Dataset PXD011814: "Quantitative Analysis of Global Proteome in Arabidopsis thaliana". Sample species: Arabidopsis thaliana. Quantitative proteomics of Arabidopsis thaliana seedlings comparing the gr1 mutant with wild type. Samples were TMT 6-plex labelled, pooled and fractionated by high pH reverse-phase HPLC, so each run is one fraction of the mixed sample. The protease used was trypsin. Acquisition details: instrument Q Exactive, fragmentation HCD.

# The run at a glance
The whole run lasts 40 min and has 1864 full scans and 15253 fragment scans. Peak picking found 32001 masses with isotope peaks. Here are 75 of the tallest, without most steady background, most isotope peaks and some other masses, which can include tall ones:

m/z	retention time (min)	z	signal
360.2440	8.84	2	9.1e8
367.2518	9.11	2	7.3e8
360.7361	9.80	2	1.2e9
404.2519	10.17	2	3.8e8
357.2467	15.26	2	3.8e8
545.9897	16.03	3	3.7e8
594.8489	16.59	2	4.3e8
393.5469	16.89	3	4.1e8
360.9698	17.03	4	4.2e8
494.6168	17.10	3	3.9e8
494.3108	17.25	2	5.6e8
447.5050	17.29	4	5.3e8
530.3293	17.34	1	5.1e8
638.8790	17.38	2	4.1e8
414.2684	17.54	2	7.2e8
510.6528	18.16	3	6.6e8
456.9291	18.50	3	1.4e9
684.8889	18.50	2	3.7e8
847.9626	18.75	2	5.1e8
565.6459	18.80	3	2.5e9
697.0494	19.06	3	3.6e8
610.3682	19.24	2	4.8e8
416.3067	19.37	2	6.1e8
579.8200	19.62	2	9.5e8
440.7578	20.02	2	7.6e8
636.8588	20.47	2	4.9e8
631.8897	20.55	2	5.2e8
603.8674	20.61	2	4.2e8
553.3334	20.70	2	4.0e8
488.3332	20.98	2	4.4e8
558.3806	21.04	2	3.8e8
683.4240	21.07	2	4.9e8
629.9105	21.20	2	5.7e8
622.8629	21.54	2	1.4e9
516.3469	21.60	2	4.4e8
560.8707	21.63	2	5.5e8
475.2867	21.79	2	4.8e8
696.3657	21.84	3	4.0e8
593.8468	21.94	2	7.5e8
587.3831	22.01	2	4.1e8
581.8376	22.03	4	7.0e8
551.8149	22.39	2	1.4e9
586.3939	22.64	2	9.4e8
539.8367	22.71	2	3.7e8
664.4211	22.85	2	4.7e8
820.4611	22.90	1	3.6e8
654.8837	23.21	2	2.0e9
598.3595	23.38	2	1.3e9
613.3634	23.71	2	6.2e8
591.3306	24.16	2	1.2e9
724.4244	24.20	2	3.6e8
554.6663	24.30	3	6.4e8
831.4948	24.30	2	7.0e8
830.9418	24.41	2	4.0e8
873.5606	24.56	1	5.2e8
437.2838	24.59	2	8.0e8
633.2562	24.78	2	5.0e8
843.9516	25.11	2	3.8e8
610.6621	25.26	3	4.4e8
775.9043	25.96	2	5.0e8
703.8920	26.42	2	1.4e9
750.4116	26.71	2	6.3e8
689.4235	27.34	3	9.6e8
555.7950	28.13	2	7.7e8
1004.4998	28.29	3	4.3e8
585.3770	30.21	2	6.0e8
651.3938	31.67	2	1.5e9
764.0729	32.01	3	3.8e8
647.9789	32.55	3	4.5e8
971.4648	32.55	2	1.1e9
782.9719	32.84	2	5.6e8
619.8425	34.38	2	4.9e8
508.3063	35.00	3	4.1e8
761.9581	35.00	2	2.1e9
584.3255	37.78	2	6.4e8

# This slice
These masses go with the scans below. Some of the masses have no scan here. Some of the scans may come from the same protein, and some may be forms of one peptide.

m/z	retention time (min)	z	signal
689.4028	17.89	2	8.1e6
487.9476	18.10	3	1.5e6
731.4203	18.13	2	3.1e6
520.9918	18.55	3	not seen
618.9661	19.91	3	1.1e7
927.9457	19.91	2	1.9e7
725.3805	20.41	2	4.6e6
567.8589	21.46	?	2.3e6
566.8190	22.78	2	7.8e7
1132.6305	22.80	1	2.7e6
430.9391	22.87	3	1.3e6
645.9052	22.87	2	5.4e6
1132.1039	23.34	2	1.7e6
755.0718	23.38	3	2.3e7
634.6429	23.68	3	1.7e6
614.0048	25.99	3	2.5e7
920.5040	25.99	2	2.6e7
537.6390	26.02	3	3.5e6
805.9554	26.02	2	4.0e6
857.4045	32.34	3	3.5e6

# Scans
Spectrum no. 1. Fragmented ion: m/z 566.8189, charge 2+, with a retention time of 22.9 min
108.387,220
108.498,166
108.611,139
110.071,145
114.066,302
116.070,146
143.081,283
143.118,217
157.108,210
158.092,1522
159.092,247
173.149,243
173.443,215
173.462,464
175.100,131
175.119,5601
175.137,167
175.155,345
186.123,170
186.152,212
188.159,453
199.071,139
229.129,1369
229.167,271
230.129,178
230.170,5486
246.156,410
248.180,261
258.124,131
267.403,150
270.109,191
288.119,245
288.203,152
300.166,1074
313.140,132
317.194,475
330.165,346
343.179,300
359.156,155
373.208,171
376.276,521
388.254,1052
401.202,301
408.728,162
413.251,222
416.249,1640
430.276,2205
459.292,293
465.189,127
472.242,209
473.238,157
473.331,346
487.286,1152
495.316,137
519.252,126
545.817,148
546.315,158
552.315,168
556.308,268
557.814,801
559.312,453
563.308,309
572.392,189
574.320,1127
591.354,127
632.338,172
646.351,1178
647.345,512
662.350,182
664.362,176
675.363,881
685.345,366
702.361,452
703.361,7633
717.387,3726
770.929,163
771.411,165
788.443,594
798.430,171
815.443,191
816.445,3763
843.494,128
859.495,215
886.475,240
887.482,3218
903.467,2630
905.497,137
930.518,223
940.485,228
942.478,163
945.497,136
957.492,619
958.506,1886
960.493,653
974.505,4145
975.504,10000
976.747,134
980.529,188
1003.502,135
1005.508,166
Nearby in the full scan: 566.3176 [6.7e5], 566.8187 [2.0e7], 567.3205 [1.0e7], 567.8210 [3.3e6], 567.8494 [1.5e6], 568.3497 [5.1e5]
Peptide call: [+229.1629]-WASEIAAR
Confidence in the match: 0.99
Source protein: Uncharacterized protein (C24_LOCUS1658, A0A5S9UQ30)
Fragment matches:
  175.119 y1 +R
  246.156 y2 +A
  317.194 y3 +A
  430.276 y4 +I
  646.351 y6 +SE
  717.387 y7 +A
  416.249 b1 +[+229.1629]-W
  487.286 b2 +A
  574.320 b3 +S
  703.361 b4 +E
  816.445 b5 +I
  887.482 b6 +A
  157.108 y1-H2O
  158.092 y1-NH3
  229.129 y2-NH3
  300.166 y3-NH3
  413.251 y4-NH3
  556.308 b3-H2O
  685.345 b4-H2O
  798.430 b5-H2O
  388.254 a1
  459.292 a2
  675.363 a4
  557.814 precursor-H2O(2+)
  143.081 internal AA
  270.109 internal ASE-H2O
  288.119 internal ASE
  330.165 internal SEI
  401.202 internal ASEI
  159.092 W immonium
  230.170 tag ion

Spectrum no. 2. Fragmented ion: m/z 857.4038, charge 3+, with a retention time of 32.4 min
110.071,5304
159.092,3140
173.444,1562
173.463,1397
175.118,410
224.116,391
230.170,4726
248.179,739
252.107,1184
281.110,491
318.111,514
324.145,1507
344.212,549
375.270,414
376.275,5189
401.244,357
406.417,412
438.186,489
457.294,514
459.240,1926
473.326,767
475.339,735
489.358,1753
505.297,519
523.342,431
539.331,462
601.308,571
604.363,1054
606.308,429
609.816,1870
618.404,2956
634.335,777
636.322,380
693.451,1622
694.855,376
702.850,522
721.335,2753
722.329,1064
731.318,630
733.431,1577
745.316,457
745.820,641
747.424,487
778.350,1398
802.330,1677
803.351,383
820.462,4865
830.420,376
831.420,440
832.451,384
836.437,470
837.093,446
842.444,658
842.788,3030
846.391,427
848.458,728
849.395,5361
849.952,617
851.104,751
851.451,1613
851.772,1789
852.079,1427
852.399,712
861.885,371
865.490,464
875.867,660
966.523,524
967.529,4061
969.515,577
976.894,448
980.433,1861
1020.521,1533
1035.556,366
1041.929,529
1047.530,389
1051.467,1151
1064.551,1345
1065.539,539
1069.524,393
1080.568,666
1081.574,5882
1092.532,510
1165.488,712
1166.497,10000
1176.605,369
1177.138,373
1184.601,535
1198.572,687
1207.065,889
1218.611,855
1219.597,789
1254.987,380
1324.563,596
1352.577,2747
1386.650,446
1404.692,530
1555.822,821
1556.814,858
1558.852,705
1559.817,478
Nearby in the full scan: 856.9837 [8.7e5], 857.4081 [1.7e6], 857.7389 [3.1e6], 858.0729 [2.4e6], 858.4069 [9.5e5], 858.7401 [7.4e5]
Peptide call: [+229.1629]-NDFDGAMADWHNFSDEIK[+229.1629]
Confidence in the match: 0.99
Source protein: Protein arginine N-methyltransferase PRMT10 (PRMT10, Q9MAT5)
Fragment matches:
  376.275 y1 +K[+229.1629]
  489.358 y2 +I
  618.404 y3 +E
  733.431 y4 +D
  820.462 y5 +S
  967.529 y6 +F
  1081.574 y7 +N
  1218.611 y8 +H
  609.816 y8(2+)
  1404.692 y9 +W
  702.850 y9(2+)
  344.212 b1 +[+229.1629]-N
  459.240 b2 +D
  606.308 b3 +F
  721.335 b4 +D
  778.350 b5 +G
  849.395 b6 +A
  980.433 b7 +M
  1051.467 b8 +A
  1166.497 b9 +D
  1352.577 b10 +W
  745.316 b11(2+) +H
  802.330 b12(2+) +N
  875.867 b13(2+) +F
  976.894 b15(2+) +SD
  1064.551 y7-NH3
  601.308 y8-NH3(2+)
  852.399 y12-H2O(2+)
  224.116 internal HN-CO
  252.107 internal HN
  318.111 internal MAD
  324.145 internal WH
  438.186 internal WHN
  110.071 H immonium
  159.092 W immonium
  230.170 tag ion
  745.820 b11(2+) isotope

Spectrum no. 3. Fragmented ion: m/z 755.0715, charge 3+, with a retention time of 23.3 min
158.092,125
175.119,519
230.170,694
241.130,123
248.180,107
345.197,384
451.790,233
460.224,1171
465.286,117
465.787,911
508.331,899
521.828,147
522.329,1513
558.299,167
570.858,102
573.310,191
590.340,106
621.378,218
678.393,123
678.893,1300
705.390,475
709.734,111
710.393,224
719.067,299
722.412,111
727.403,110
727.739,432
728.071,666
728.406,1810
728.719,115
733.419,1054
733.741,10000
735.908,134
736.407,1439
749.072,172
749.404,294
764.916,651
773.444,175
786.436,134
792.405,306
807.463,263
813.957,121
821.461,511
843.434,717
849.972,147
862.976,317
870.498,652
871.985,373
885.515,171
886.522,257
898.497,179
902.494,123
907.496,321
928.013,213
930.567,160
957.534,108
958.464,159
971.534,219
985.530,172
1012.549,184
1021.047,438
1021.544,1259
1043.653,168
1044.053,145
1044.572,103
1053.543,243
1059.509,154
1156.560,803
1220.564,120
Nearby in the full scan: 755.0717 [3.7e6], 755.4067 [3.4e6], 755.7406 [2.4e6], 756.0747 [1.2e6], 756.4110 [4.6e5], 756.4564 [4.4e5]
Peptide call: [+229.1629]-DDLK[+229.1629]LPTDDGLTAQM[+15.9949]R
Confidence in the match: 0.99
Source protein: Eukaryotic translation initiation factor 5A-2 (ELF5A-2, Q93VP3)
Fragment matches:
  175.119 y1 +R
  792.405 y7
  1220.564 y11
  902.494 y14(2+) +LK[+229.1629]L
  345.197 b1 +[+229.1629]-D
  460.224 b2 +D
  573.310 b3 +L
  930.567 b4 +K[+229.1629]
  465.787 b4(2+)
  1043.653 b5 +L
  522.329 b5(2+)
  570.858 b6(2+) +P
  621.378 b7(2+) +T
  678.893 b8(2+) +D
  736.407 b9(2+) +D
  764.916 b10(2+) +G
  821.461 b11(2+) +L
  871.985 b12(2+) +T
  907.496 b13(2+) +A
  971.534 b14(2+) +Q
  158.092 y1-NH3
  558.299 y5-CH4SO
  728.406 y7-CH4SO
  843.434 y8-CH4SO
  958.464 y9-CH4SO
  1059.509 y10-CH4SO
  1156.560 y11-CH4SO
  870.498 y14-CH4SO(2+)
  727.403 b9-H2O(2+)
  862.976 b12-H2O(2+)
  898.497 b13-H2O(2+)
  733.741 precursor-CH4SO(3+)
  749.072 precursor-H2O(3+)
  749.404 precursor-NH3(3+)
  230.170 tag ion

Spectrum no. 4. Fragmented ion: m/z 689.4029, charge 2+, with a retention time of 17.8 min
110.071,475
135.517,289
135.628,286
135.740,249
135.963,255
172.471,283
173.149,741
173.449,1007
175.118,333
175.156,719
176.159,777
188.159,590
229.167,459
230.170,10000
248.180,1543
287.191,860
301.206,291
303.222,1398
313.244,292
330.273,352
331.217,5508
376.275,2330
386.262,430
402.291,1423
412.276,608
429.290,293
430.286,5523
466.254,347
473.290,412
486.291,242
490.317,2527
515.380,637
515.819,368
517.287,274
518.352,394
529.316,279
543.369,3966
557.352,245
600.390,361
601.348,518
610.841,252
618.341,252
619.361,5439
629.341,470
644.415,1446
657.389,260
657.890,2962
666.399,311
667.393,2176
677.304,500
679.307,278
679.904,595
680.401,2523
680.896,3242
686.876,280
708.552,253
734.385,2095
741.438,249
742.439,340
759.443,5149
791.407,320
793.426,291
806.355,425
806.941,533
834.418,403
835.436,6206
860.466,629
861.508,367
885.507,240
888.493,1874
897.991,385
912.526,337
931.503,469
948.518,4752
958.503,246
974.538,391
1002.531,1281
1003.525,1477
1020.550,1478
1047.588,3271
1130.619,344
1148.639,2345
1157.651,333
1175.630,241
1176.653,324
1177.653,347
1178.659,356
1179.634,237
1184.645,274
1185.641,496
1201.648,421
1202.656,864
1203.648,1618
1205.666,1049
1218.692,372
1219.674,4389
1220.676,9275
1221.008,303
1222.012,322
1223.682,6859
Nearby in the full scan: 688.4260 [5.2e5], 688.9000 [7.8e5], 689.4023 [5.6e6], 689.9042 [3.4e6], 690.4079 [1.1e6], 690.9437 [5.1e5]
Peptide call: [+229.1629]-TVITDENK[+229.1629]
Confidence in the match: 0.99
Source protein: Uncharacterized protein At5g48480 (At5g48480, Q9LV66)
Fragment matches:
  376.275 y1 +K[+229.1629]
  490.317 y2 +N
  619.361 y3 +E
  734.385 y4 +D
  835.436 y5 +T
  948.518 y6 +I
  1047.588 y7 +V
  331.217 b1 +[+229.1629]-T
  430.286 b2 +V
  543.369 b3 +I
  644.415 b4 +T
  759.443 b5 +D
  888.493 b6 +E
  1002.531 b7 +N
  473.290 y2-NH3
  601.348 y3-H2O
  466.254 y6-NH3(2+)
  412.276 b2-H2O
  741.438 b5-H2O
  303.222 a1
  402.291 a2
  515.380 a3
  974.538 a7
  680.401 precursor-H2O(2+)
  230.170 tag ion

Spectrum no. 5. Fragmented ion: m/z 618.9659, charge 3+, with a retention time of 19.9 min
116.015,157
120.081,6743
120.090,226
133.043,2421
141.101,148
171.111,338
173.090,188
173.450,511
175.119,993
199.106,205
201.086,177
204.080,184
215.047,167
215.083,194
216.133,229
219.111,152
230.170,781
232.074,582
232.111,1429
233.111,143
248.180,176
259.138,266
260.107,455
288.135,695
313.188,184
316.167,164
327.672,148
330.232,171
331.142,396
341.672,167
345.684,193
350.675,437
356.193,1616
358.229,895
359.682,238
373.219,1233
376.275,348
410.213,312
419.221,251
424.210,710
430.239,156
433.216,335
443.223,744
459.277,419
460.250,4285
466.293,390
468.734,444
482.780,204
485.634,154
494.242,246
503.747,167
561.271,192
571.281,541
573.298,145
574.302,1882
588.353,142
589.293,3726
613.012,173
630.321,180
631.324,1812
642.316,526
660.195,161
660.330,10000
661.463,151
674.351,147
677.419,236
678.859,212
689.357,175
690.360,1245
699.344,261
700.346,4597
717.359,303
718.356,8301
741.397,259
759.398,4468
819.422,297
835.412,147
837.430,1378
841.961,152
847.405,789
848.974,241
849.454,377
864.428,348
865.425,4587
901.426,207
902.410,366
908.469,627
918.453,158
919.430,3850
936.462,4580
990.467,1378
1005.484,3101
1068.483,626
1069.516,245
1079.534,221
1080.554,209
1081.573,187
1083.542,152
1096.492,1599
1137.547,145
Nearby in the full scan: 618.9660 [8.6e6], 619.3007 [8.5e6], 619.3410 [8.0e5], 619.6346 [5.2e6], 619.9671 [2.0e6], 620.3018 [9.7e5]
Peptide call: [+229.1629]-QTDGSFAC[+57.0215]VAESPTR
Confidence in the match: 0.99
Source protein: Protein LPA3 (LPA3, Q8H0W0)
Fragment matches:
  175.119 y1 +R
  373.219 y3 +PT
  460.250 y4 +S
  589.293 y5 +E
  660.330 y6 +A
  759.398 y7 +V
  919.430 y8 +C[+57.0215]
  990.467 y9 +A
  358.229 b1 +[+229.1629]-Q
  459.277 b2 +T
  574.302 b3 +D
  631.324 b4 +G
  718.356 b5 +S
  865.425 b6 +F
  936.462 b7 +A
  1096.492 b8 +C[+57.0215]
  259.138 y2-NH3
  356.193 y3-NH3
  443.223 y4-NH3
  571.281 y5-H2O
  642.316 y6-H2O
  901.426 y8-H2O
  902.410 y8-NH3
  700.346 b5-H2O
  918.453 b7-H2O
  330.232 a1
  690.360 a5
  837.430 a6
  908.469 a7
  171.111 internal VA
  173.090 internal AE-CO
  199.106 internal PT
  201.086 internal AE
  204.080 internal AC[+57.0215]-CO
  219.111 internal FA
  232.074 internal AC[+57.0215]
  232.111 internal C[+57.0215]V-CO
  260.107 internal C[+57.0215]V
  331.142 internal AC[+57.0215]V
  120.081 F immonium
  133.043 C(cam) immonium
  230.170 tag ion

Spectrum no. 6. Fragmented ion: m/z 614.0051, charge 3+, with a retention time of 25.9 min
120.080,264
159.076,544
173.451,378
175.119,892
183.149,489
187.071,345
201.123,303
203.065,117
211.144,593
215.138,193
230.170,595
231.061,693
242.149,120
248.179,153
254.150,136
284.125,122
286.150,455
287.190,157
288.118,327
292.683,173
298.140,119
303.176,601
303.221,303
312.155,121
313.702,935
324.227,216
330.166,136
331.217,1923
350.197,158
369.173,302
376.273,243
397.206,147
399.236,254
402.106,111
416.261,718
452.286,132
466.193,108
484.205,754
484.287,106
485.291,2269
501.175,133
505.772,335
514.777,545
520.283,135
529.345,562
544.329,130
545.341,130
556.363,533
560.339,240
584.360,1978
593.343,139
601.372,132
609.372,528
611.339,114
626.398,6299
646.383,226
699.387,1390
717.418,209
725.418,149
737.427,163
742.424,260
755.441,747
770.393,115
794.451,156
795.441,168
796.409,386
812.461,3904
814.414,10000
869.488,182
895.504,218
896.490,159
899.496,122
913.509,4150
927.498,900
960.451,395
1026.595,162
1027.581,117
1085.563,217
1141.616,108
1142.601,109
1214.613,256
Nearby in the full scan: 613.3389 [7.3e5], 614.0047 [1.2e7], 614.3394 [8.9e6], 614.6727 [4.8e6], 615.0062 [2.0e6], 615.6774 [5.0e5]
Peptide call: [+229.1629]-TPGVDDITGEPLIQR
Confidence in the match: 0.99
Source protein: ATP:AMP phosphotransferase (AT9943_LOCUS22941, A0A7G2FIH1)
Fragment matches:
  175.119 y1 +R
  303.176 y2 +Q
  416.261 y3 +I
  529.345 y4 +L
  626.398 y5 +P
  313.702 y5(2+)
  755.441 y6 +E
  812.461 y7 +G
  913.509 y8 +T
  1026.595 y9 +I
  1141.616 y10 +D
  331.217 b1 +[+229.1629]-T
  485.291 b3 +PG
  584.360 b4 +V
  699.387 b5 +D
  814.414 b6 +D
  927.498 b7 +I
  1085.563 b9 +TG
  1214.613 b10 +E
  286.150 y2-NH3
  399.236 y3-NH3
  609.372 y5-NH3
  737.427 y6-H2O
  794.451 y7-H2O
  795.441 y7-NH3
  895.504 y8-H2O
  896.490 y8-NH3
  796.409 b6-H2O
  303.221 a1
  556.363 a4
  899.496 a7
  159.076 internal TG
  183.149 internal PL-CO
  187.071 internal GE
  203.065 internal DD-CO
  211.144 internal PL
  215.138 internal IT
  231.061 internal DD
  242.149 internal IQ
  254.150 internal PGV
  284.125 internal GEP
  288.118 internal TGE
  312.155 internal DIT-H2O
  324.227 internal PLI
  330.166 internal DIT
  397.206 internal GEPL
  452.286 internal PLIQ
  484.205 internal PGVDD
  230.170 tag ion

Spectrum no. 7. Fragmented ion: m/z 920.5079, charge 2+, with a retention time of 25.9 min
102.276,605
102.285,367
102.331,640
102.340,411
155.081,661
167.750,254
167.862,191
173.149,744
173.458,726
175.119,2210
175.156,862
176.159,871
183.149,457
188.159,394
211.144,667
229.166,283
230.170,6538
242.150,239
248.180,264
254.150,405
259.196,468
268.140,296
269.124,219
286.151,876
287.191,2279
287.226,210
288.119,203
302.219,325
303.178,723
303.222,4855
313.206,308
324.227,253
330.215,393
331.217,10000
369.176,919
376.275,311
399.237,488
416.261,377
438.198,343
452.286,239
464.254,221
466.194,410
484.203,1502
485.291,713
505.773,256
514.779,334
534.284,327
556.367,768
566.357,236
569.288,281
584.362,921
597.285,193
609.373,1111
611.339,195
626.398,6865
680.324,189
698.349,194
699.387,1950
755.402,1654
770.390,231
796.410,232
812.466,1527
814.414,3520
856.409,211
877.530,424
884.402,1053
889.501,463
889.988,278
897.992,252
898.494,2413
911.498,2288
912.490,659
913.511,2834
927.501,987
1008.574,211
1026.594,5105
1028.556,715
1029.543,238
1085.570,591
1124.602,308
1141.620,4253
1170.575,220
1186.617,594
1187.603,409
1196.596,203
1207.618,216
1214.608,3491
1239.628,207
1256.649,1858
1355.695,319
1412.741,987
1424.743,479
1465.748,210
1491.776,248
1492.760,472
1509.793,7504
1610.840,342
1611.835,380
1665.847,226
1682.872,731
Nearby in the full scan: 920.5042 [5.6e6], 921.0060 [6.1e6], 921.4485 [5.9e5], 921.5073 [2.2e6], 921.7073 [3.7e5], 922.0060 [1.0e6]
Same neutral mass as scan 6, in a different charge state and at about the same time. Recurring here: that scan's y1, y2, y3, y5, y7, y8, y9 and y10.
Peptide call: [+229.1629]-TPGVDDITGEPLIQR
Confidence in the match: 0.99
Source protein: ATP:AMP phosphotransferase (AT9943_LOCUS22941, A0A7G2FIH1)
Fragment matches:
  175.119 y1 +R
  303.178 y2 +Q
  416.261 y3 +I
  626.398 y5 +PL
  812.466 y7 +GE
  913.511 y8 +T
  1026.594 y9 +I
  1141.620 y10 +D
  1256.649 y11 +D
  1412.741 y13 +GV
  1509.793 y14 +P
  755.402 y14(2+)
  331.217 b1 +[+229.1629]-T
  485.291 b3 +PG
  584.362 b4 +V
  699.387 b5 +D
  814.414 b6 +D
  927.501 b7 +I
  1028.556 b8 +T
  1085.570 b9 +G
  1214.608 b10 +E
  1424.743 b12 +PL
  286.151 y2-NH3
  399.237 y3-NH3
  609.373 y5-NH3
  1008.574 y9-H2O
  1124.602 y10-NH3
  1239.628 y11-NH3
  1491.776 y14-H2O
  1492.760 y14-NH3
  796.410 b6-H2O
  1196.596 b10-H2O
  303.222 a1
  556.367 a4
  1186.617 a10
  911.498 precursor-H2O(2+)
  155.081 internal PG
  183.149 internal PL-CO
  211.144 internal PL
  242.150 internal IQ
  254.150 internal PGV
  288.119 internal TGE
  324.227 internal PLI
  369.176 internal PGVD
  452.286 internal PLIQ
  484.203 internal PGVDD
  597.285 internal PGVDDI
  230.170 tag ion

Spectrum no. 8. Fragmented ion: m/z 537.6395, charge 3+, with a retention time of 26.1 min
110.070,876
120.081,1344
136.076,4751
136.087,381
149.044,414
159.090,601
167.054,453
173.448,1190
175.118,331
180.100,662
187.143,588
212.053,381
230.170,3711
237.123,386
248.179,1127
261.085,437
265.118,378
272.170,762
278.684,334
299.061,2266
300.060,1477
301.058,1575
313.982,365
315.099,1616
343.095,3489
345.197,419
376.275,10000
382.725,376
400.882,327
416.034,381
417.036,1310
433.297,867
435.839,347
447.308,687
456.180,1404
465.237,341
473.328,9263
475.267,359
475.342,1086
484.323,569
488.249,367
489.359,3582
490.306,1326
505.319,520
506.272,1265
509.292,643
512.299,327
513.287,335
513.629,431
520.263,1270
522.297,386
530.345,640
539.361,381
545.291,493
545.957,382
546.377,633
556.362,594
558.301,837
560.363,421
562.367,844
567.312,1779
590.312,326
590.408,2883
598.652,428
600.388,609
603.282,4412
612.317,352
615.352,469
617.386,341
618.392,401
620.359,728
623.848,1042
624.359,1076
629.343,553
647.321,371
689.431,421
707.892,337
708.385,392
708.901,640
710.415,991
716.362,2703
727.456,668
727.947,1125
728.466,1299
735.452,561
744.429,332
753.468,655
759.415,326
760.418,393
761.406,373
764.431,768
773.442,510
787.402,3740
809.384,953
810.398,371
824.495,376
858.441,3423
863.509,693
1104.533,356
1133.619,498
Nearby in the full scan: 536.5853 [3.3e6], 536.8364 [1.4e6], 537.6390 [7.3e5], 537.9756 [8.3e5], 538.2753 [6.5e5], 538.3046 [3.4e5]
Peptide call: [+229.1629]-EEDIAAYTIK[+229.1629]
Confidence in the match: 0.99
Source protein: Isoflavone reductase homolog P3 (At1g75280, P52577)
Fragment matches:
  376.275 y1 +K[+229.1629]
  489.359 y2 +I
  590.408 y3 +T
  753.468 y4 +Y
  824.495 y5 +A
  488.249 b2 +[+229.1629]-EE
  603.282 b3 +D
  716.362 b4 +I
  787.402 b5 +A
  858.441 b6 +A
  735.452 y4-H2O
  1104.533 b8-H2O
  136.076 Y immonium
  230.170 tag ion

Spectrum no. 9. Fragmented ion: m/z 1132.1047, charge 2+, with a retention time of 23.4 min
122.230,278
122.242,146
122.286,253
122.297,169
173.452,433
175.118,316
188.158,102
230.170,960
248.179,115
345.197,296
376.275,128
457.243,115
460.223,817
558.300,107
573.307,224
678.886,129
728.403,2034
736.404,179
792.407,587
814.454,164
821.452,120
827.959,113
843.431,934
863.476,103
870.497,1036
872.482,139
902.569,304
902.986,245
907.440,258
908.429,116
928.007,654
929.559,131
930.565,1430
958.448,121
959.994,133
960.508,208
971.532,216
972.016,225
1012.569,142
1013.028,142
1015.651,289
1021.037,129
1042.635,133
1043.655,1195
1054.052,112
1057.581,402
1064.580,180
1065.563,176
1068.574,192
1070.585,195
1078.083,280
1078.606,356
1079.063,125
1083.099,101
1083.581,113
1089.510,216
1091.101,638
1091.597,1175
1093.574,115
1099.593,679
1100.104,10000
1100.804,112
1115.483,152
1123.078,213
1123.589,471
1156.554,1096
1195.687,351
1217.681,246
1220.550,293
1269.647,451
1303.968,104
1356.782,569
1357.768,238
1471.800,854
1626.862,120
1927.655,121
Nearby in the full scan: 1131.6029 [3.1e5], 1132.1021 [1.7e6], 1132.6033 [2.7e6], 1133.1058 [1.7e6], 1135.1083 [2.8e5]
Same neutral mass as scan 3, in a different charge state and at about the same time. Shared peaks include that scan's b5, b8(2+), b9(2+), b11(2+), b14(2+), y1, y7 and y11.
Peptide call: [+229.1629]-DDLK[+229.1629]LPTDDGLTAQM[+15.9949]R
Confidence in the match: 0.99
Source protein: Eukaryotic translation initiation factor 5A-2 (ELF5A-2, Q93VP3)
Fragment matches:
  175.118 y1 +R
  792.407 y7
  907.440 y8 +D
  1220.550 y11 +PTD
  959.994 y15(2+)
  345.197 b1 +[+229.1629]-D
  460.223 b2 +D
  573.307 b3 +L
  930.565 b4 +K[+229.1629]
  1043.655 b5 +L
  1356.782 b8 +PTD
  678.886 b8(2+)
  1471.800 b9 +D
  736.404 b9(2+)
  821.452 b11(2+) +GL
  971.532 b14(2+) +TAQ
  558.300 y5-CH4SO
  728.403 y7-CH4SO
  843.431 y8-CH4SO
  1156.554 y11-CH4SO
  1269.647 y12-CH4SO
  928.007 y15-CH4SO(2+)
  863.476 b12-NH3(2+)
  902.569 a4
  1015.651 a5
  1100.104 precursor-CH4SO(2+)
  1123.078 precursor-H2O(2+)
  1123.589 precursor-NH3(2+)
  230.170 tag ion

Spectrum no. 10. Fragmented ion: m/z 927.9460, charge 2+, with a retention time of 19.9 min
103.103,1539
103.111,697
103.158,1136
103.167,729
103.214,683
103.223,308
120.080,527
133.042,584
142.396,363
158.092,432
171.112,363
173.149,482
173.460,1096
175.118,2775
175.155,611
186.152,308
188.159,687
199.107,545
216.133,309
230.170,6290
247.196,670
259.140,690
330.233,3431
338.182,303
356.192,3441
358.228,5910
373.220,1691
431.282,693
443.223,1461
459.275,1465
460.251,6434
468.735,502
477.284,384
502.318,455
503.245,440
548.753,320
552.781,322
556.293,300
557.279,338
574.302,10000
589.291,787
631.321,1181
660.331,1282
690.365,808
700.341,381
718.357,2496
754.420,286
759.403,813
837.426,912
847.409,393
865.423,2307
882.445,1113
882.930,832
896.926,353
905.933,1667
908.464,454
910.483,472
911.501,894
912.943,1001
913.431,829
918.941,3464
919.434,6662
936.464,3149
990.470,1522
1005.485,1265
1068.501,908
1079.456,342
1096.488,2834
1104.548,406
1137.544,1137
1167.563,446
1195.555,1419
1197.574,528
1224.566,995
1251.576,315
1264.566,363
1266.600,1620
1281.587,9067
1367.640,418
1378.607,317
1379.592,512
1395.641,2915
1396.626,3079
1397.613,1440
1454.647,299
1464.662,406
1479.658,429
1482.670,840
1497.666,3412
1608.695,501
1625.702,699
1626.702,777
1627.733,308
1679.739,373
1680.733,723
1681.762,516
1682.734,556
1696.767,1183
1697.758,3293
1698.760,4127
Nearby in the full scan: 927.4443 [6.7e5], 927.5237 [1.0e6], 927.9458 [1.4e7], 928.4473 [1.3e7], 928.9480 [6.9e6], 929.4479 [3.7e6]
Same neutral mass as scan 5, in a different charge state and at about the same time. The peaks in common include that scan's y1, y3, y4, y5, y6, y7, y8 and y9.
Peptide call: [+229.1629]-QTDGSFAC[+57.0215]VAESPTR
Confidence in the match: 0.99
Source protein: Protein LPA3 (LPA3, Q8H0W0)
Fragment matches:
  175.118 y1 +R
  373.220 y3 +PT
  460.251 y4 +S
  589.291 y5 +E
  660.331 y6 +A
  759.403 y7 +V
  919.434 y8 +C[+57.0215]
  990.470 y9 +A
  1137.544 y10 +F
  1224.566 y11 +S
  1281.587 y12 +G
  1396.626 y13 +D
  1497.666 y14 +T
  358.228 b1 +[+229.1629]-Q
  459.275 b2 +T
  574.302 b3 +D
  631.321 b4 +G
  718.357 b5 +S
  865.423 b6 +F
  936.464 b7 +A
  1096.488 b8 +C[+57.0215]
  1195.555 b9 +V
  1266.600 b10 +A
  1395.641 b11 +E
  1482.670 b12 +S
  158.092 y1-NH3
  259.140 y2-NH3
  356.192 y3-NH3
  443.223 y4-NH3
  1264.566 y12-NH3
  1379.592 y13-NH3
  1479.658 y14-H2O
  556.293 b3-H2O
  557.279 b3-NH3
  700.341 b5-H2O
  847.409 b6-H2O
  1079.456 b8-NH3
  1378.607 b11-NH3
  1464.662 b12-H2O
  330.233 a1
  431.282 a2
  690.365 a5
  837.426 a6
  908.464 a7
  1068.501 a8
  1167.563 a9
  1367.640 a11
  918.941 precursor-H2O(2+)
  171.112 internal VA
  199.107 internal PT
  120.080 F immonium
  133.042 C(cam) immonium
  230.170 tag ion

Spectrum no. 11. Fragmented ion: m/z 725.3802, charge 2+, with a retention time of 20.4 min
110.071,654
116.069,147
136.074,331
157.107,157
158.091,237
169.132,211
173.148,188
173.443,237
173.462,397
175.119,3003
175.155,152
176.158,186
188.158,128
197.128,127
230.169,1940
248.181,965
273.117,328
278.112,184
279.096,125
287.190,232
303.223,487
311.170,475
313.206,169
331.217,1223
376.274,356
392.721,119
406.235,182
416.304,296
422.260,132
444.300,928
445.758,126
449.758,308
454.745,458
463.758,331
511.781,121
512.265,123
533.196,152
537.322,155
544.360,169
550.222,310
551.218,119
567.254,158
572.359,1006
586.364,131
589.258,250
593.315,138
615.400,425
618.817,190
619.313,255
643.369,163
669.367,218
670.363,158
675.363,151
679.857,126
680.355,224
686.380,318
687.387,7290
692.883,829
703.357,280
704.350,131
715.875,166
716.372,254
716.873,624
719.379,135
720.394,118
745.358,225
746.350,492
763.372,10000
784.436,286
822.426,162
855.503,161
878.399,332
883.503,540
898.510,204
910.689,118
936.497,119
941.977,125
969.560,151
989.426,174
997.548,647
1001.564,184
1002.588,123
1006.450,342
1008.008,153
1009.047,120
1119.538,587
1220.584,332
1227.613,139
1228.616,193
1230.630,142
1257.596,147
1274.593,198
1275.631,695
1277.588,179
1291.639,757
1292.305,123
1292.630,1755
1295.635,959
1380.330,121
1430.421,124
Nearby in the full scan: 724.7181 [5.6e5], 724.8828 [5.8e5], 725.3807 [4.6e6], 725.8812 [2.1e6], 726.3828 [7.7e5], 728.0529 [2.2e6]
Peptide call: [+229.1629]-TLQDPVNYDR
Confidence in the match: 0.99
Source protein: ATP:AMP phosphotransferase (AT9943_LOCUS22941, A0A7G2FIH1)
Fragment matches:
  175.119 y1 +R
  567.254 y4 +NYD
  763.372 y6 +PV
  878.399 y7 +D
  1006.450 y8 +Q
  1119.538 y9 +L
  331.217 b1 +[+229.1629]-T
  444.300 b2 +L
  572.359 b3 +Q
  687.387 b4 +D
  784.436 b5 +P
  883.503 b6 +V
  997.548 b7 +N
  1275.631 b9 +YD
  157.107 y1-H2O
  158.091 y1-NH3
  273.117 y2-NH3
  550.222 y4-NH3
  745.358 y6-H2O
  746.350 y6-NH3
  989.426 y8-NH3
  669.367 b4-H2O
  670.363 b4-NH3
  303.223 a1
  416.304 a2
  544.360 a3
  969.560 a7
  716.372 precursor-H2O(2+)
  716.873 precursor-NH3(2+)
  169.132 internal PV-CO
  197.128 internal PV
  278.112 internal NY
  279.096 internal YD
  311.170 internal PVN
  589.258 internal PVNYD
  136.074 Y immonium
  230.169 tag ion

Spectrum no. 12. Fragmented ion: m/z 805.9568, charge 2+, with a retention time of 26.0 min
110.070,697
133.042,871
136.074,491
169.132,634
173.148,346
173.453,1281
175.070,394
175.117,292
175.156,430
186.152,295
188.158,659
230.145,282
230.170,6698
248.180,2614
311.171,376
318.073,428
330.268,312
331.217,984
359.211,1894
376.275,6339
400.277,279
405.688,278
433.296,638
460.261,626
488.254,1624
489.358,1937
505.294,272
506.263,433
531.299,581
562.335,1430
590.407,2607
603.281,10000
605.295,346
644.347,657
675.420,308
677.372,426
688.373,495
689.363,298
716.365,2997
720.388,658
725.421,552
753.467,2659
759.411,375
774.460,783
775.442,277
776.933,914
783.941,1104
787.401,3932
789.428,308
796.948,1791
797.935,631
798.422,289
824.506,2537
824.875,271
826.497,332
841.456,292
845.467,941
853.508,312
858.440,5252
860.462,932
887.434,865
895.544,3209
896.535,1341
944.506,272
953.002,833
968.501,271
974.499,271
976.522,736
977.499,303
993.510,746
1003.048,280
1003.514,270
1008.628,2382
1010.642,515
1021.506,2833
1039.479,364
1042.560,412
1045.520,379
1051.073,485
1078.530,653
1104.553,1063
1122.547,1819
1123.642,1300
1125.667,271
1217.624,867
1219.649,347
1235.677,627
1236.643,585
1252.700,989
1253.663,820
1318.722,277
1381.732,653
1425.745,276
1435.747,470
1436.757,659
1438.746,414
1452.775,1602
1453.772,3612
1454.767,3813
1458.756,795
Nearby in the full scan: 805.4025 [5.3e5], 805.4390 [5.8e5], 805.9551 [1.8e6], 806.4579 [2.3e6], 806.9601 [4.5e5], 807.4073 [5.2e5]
Same neutral mass as scan 8, in a different charge state and at about the same time. Shared peaks include that scan's b4, b5, b6, y1, y2, y3, y4 and y5.
Peptide call: [+229.1629]-EEDIAAYTIK[+229.1629]
Confidence in the match: 0.99
Source protein: Isoflavone reductase homolog P3 (At1g75280, P52577)
Fragment matches:
  376.275 y1 +K[+229.1629]
  489.358 y2 +I
  590.407 y3 +T
  753.467 y4 +Y
  824.506 y5 +A
  895.544 y6 +A
  1008.628 y7 +I
  1123.642 y8 +D
  562.335 y8(2+)
  1252.700 y9 +E
  359.211 b1 +[+229.1629]-E
  488.254 b2 +E
  603.281 b3 +D
  716.365 b4 +I
  787.401 b5 +A
  858.440 b6 +A
  1021.506 b7 +Y
  1122.547 b8 +T
  1235.677 y9-NH3
  1217.624 b9-H2O
  331.217 a1
  460.261 a2
  688.373 a4
  759.411 a5
  993.510 a7
  796.948 precursor-H2O(2+)
  136.074 Y immonium
  230.170 tag ion

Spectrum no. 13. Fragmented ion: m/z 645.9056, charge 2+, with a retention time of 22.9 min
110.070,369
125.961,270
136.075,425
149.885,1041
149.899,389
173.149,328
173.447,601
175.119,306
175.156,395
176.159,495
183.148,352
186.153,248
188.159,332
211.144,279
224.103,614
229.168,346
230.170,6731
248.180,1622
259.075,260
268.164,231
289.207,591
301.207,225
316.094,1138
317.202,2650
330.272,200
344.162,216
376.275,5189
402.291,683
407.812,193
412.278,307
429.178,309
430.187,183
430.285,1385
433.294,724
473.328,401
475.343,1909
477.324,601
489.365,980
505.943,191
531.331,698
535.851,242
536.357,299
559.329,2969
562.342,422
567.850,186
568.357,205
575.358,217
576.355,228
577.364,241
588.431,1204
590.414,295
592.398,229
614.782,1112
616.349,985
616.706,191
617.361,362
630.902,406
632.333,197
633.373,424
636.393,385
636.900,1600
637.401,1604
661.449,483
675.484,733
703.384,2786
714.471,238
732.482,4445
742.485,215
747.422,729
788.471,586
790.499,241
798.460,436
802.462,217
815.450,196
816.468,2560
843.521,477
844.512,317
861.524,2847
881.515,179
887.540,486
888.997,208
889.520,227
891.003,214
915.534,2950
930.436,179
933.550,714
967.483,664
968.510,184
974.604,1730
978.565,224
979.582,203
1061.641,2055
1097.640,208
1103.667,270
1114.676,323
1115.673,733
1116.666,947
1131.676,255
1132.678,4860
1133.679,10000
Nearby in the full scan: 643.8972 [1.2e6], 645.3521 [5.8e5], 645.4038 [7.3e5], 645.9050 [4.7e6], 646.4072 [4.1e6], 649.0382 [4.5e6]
Peptide call: [+229.1629]-SLEGSLVK[+229.1629]
Confidence in the match: 0.99
Source protein: Zinc finger protein VAR3, chloroplastic (VAR3, Q8S9K3)
Fragment matches:
  376.275 y1 +K[+229.1629]
  475.343 y2 +V
  588.431 y3 +L
  732.482 y5 +GS
  861.524 y6 +E
  974.604 y7 +L
  317.202 b1 +[+229.1629]-S
  430.285 b2 +L
  559.329 b3 +E
  616.349 b4 +G
  703.384 b5 +S
  816.468 b6 +L
  915.534 b7 +V
  714.471 y5-H2O
  843.521 y6-H2O
  412.278 b2-H2O
  798.460 b6-H2O
  289.207 a1
  402.291 a2
  531.331 a3
  788.471 a6
  887.540 a7
  636.900 precursor-H2O(2+)
  230.170 tag ion
  637.401 precursor-H2O(2+) isotope

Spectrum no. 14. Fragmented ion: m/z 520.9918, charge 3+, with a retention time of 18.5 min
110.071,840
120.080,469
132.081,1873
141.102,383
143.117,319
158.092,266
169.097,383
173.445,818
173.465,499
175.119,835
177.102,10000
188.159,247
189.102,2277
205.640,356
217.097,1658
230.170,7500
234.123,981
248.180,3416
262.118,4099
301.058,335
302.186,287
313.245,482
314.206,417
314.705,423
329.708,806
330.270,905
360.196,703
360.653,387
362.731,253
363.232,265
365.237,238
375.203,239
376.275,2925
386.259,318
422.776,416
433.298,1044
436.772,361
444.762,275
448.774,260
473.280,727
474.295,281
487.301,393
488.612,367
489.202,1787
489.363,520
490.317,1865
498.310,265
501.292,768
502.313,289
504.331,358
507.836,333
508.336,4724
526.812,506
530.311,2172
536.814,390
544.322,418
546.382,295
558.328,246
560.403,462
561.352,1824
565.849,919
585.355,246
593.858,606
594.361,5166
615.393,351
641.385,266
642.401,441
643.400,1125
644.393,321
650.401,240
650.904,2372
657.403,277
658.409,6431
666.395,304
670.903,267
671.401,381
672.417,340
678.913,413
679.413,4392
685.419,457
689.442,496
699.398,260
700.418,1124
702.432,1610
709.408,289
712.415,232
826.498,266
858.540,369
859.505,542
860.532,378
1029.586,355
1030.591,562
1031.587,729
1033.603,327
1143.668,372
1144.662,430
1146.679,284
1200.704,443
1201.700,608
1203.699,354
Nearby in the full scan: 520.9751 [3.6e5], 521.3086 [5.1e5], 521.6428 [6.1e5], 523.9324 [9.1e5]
Peptide call: not identified

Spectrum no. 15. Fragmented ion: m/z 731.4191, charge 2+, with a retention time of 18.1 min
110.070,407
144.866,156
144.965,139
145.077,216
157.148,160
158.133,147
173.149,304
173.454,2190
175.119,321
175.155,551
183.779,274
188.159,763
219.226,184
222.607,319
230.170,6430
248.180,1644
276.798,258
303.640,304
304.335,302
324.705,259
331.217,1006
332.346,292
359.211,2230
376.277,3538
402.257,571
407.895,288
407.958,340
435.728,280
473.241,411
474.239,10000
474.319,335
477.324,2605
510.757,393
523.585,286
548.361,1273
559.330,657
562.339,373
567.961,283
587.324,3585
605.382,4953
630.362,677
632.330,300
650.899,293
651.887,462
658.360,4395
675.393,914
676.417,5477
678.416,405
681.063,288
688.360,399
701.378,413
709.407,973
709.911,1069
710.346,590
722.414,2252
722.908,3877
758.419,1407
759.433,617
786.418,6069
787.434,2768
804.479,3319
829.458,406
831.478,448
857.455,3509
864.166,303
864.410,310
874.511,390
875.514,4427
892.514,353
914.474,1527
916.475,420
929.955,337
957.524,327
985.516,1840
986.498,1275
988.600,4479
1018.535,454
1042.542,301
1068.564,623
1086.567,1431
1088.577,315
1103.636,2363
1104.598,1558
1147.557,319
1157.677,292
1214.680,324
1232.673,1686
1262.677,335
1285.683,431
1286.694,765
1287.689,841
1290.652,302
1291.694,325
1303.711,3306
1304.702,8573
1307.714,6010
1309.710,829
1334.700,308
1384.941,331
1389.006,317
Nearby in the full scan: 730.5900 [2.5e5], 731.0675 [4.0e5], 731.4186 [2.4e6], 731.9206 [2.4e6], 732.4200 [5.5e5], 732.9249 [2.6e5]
Peptide call: [+229.1629]-EDLAQAGATK[+229.1629]
Confidence in the match: 0.99
Source protein: H/ACA ribonucleoprotein complex subunit 2-like protein (At5g08180, Q9LEY9)
Fragment matches:
  376.277 y1 +K[+229.1629]
  477.324 y2 +T
  548.361 y3 +A
  605.382 y4 +G
  676.417 y5 +A
  804.479 y6 +Q
  875.514 y7 +A
  988.600 y8 +L
  1103.636 y9 +D
  359.211 b1 +[+229.1629]-E
  474.239 b2 +D
  587.324 b3 +L
  658.360 b4 +A
  786.418 b5 +Q
  857.455 b6 +A
  914.474 b7 +G
  985.516 b8 +A
  1086.567 b9 +T
  1068.564 b9-H2O
  331.217 a1
  559.330 a3
  630.362 a4
  829.458 a6
  957.524 a8
  722.414 precursor-H2O(2+)
  722.908 precursor-NH3(2+)
  230.170 tag ion

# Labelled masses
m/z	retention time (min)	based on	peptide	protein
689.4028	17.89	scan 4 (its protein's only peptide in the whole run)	[+229.1629]-TVITDENK[+229.1629]	At5g48480 (rests on one peptide)
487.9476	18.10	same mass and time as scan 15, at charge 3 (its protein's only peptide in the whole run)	[+229.1629]-EDLAQAGATK[+229.1629]	At5g08180 (rests on one peptide)
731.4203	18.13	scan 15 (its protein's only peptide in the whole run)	[+229.1629]-EDLAQAGATK[+229.1629]	At5g08180 (rests on one peptide)
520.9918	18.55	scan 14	unknown	-
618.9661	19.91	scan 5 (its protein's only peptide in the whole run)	[+229.1629]-QTDGSFAC[+57.0215]VAESPTR	LPA3 (rests on one peptide)
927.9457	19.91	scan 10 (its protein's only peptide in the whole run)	[+229.1629]-QTDGSFAC[+57.0215]VAESPTR	LPA3 (rests on one peptide)
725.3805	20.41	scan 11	[+229.1629]-TLQDPVNYDR	ATP:AMP phosphotransferase (A0A7G2FIH1)
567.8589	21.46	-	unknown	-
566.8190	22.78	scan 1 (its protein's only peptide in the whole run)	[+229.1629]-WASEIAAR	Uncharacterized protein (A0A5S9UQ30) (rests on one peptide)
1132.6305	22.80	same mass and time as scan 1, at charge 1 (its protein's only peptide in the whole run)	[+229.1629]-WASEIAAR	Uncharacterized protein (A0A5S9UQ30) (rests on one peptide)
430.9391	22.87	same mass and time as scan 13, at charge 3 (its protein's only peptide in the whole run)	[+229.1629]-SLEGSLVK[+229.1629]	VAR3 (rests on one peptide)
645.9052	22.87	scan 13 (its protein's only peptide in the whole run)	[+229.1629]-SLEGSLVK[+229.1629]	VAR3 (rests on one peptide)
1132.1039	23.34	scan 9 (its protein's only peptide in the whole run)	[+229.1629]-DDLK[+229.1629]LPTDDGLTAQM[+15.9949]R	ELF5A-2 (rests on one peptide)
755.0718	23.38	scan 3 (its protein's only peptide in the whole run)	[+229.1629]-DDLK[+229.1629]LPTDDGLTAQM[+15.9949]R	ELF5A-2 (rests on one peptide)
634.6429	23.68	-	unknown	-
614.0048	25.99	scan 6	[+229.1629]-TPGVDDITGEPLIQR	ATP:AMP phosphotransferase (A0A7G2FIH1)
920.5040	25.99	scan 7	[+229.1629]-TPGVDDITGEPLIQR	ATP:AMP phosphotransferase (A0A7G2FIH1)
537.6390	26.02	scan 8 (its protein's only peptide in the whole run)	[+229.1629]-EEDIAAYTIK[+229.1629]	At1g75280 (rests on one peptide)
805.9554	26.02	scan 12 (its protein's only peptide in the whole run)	[+229.1629]-EEDIAAYTIK[+229.1629]	At1g75280 (rests on one peptide)
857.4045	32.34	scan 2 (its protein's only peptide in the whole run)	[+229.1629]-NDFDGAMADWHNFSDEIK[+229.1629]	PRMT10 (rests on one peptide)

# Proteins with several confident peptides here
- Scans 6, 7 and 11: 2 peptides of ATP:AMP phosphotransferase (AT9943_LOCUS22941, A0A7G2FIH1). These scans cover residues 856-870 and 1678-1687 of its 2539 residues.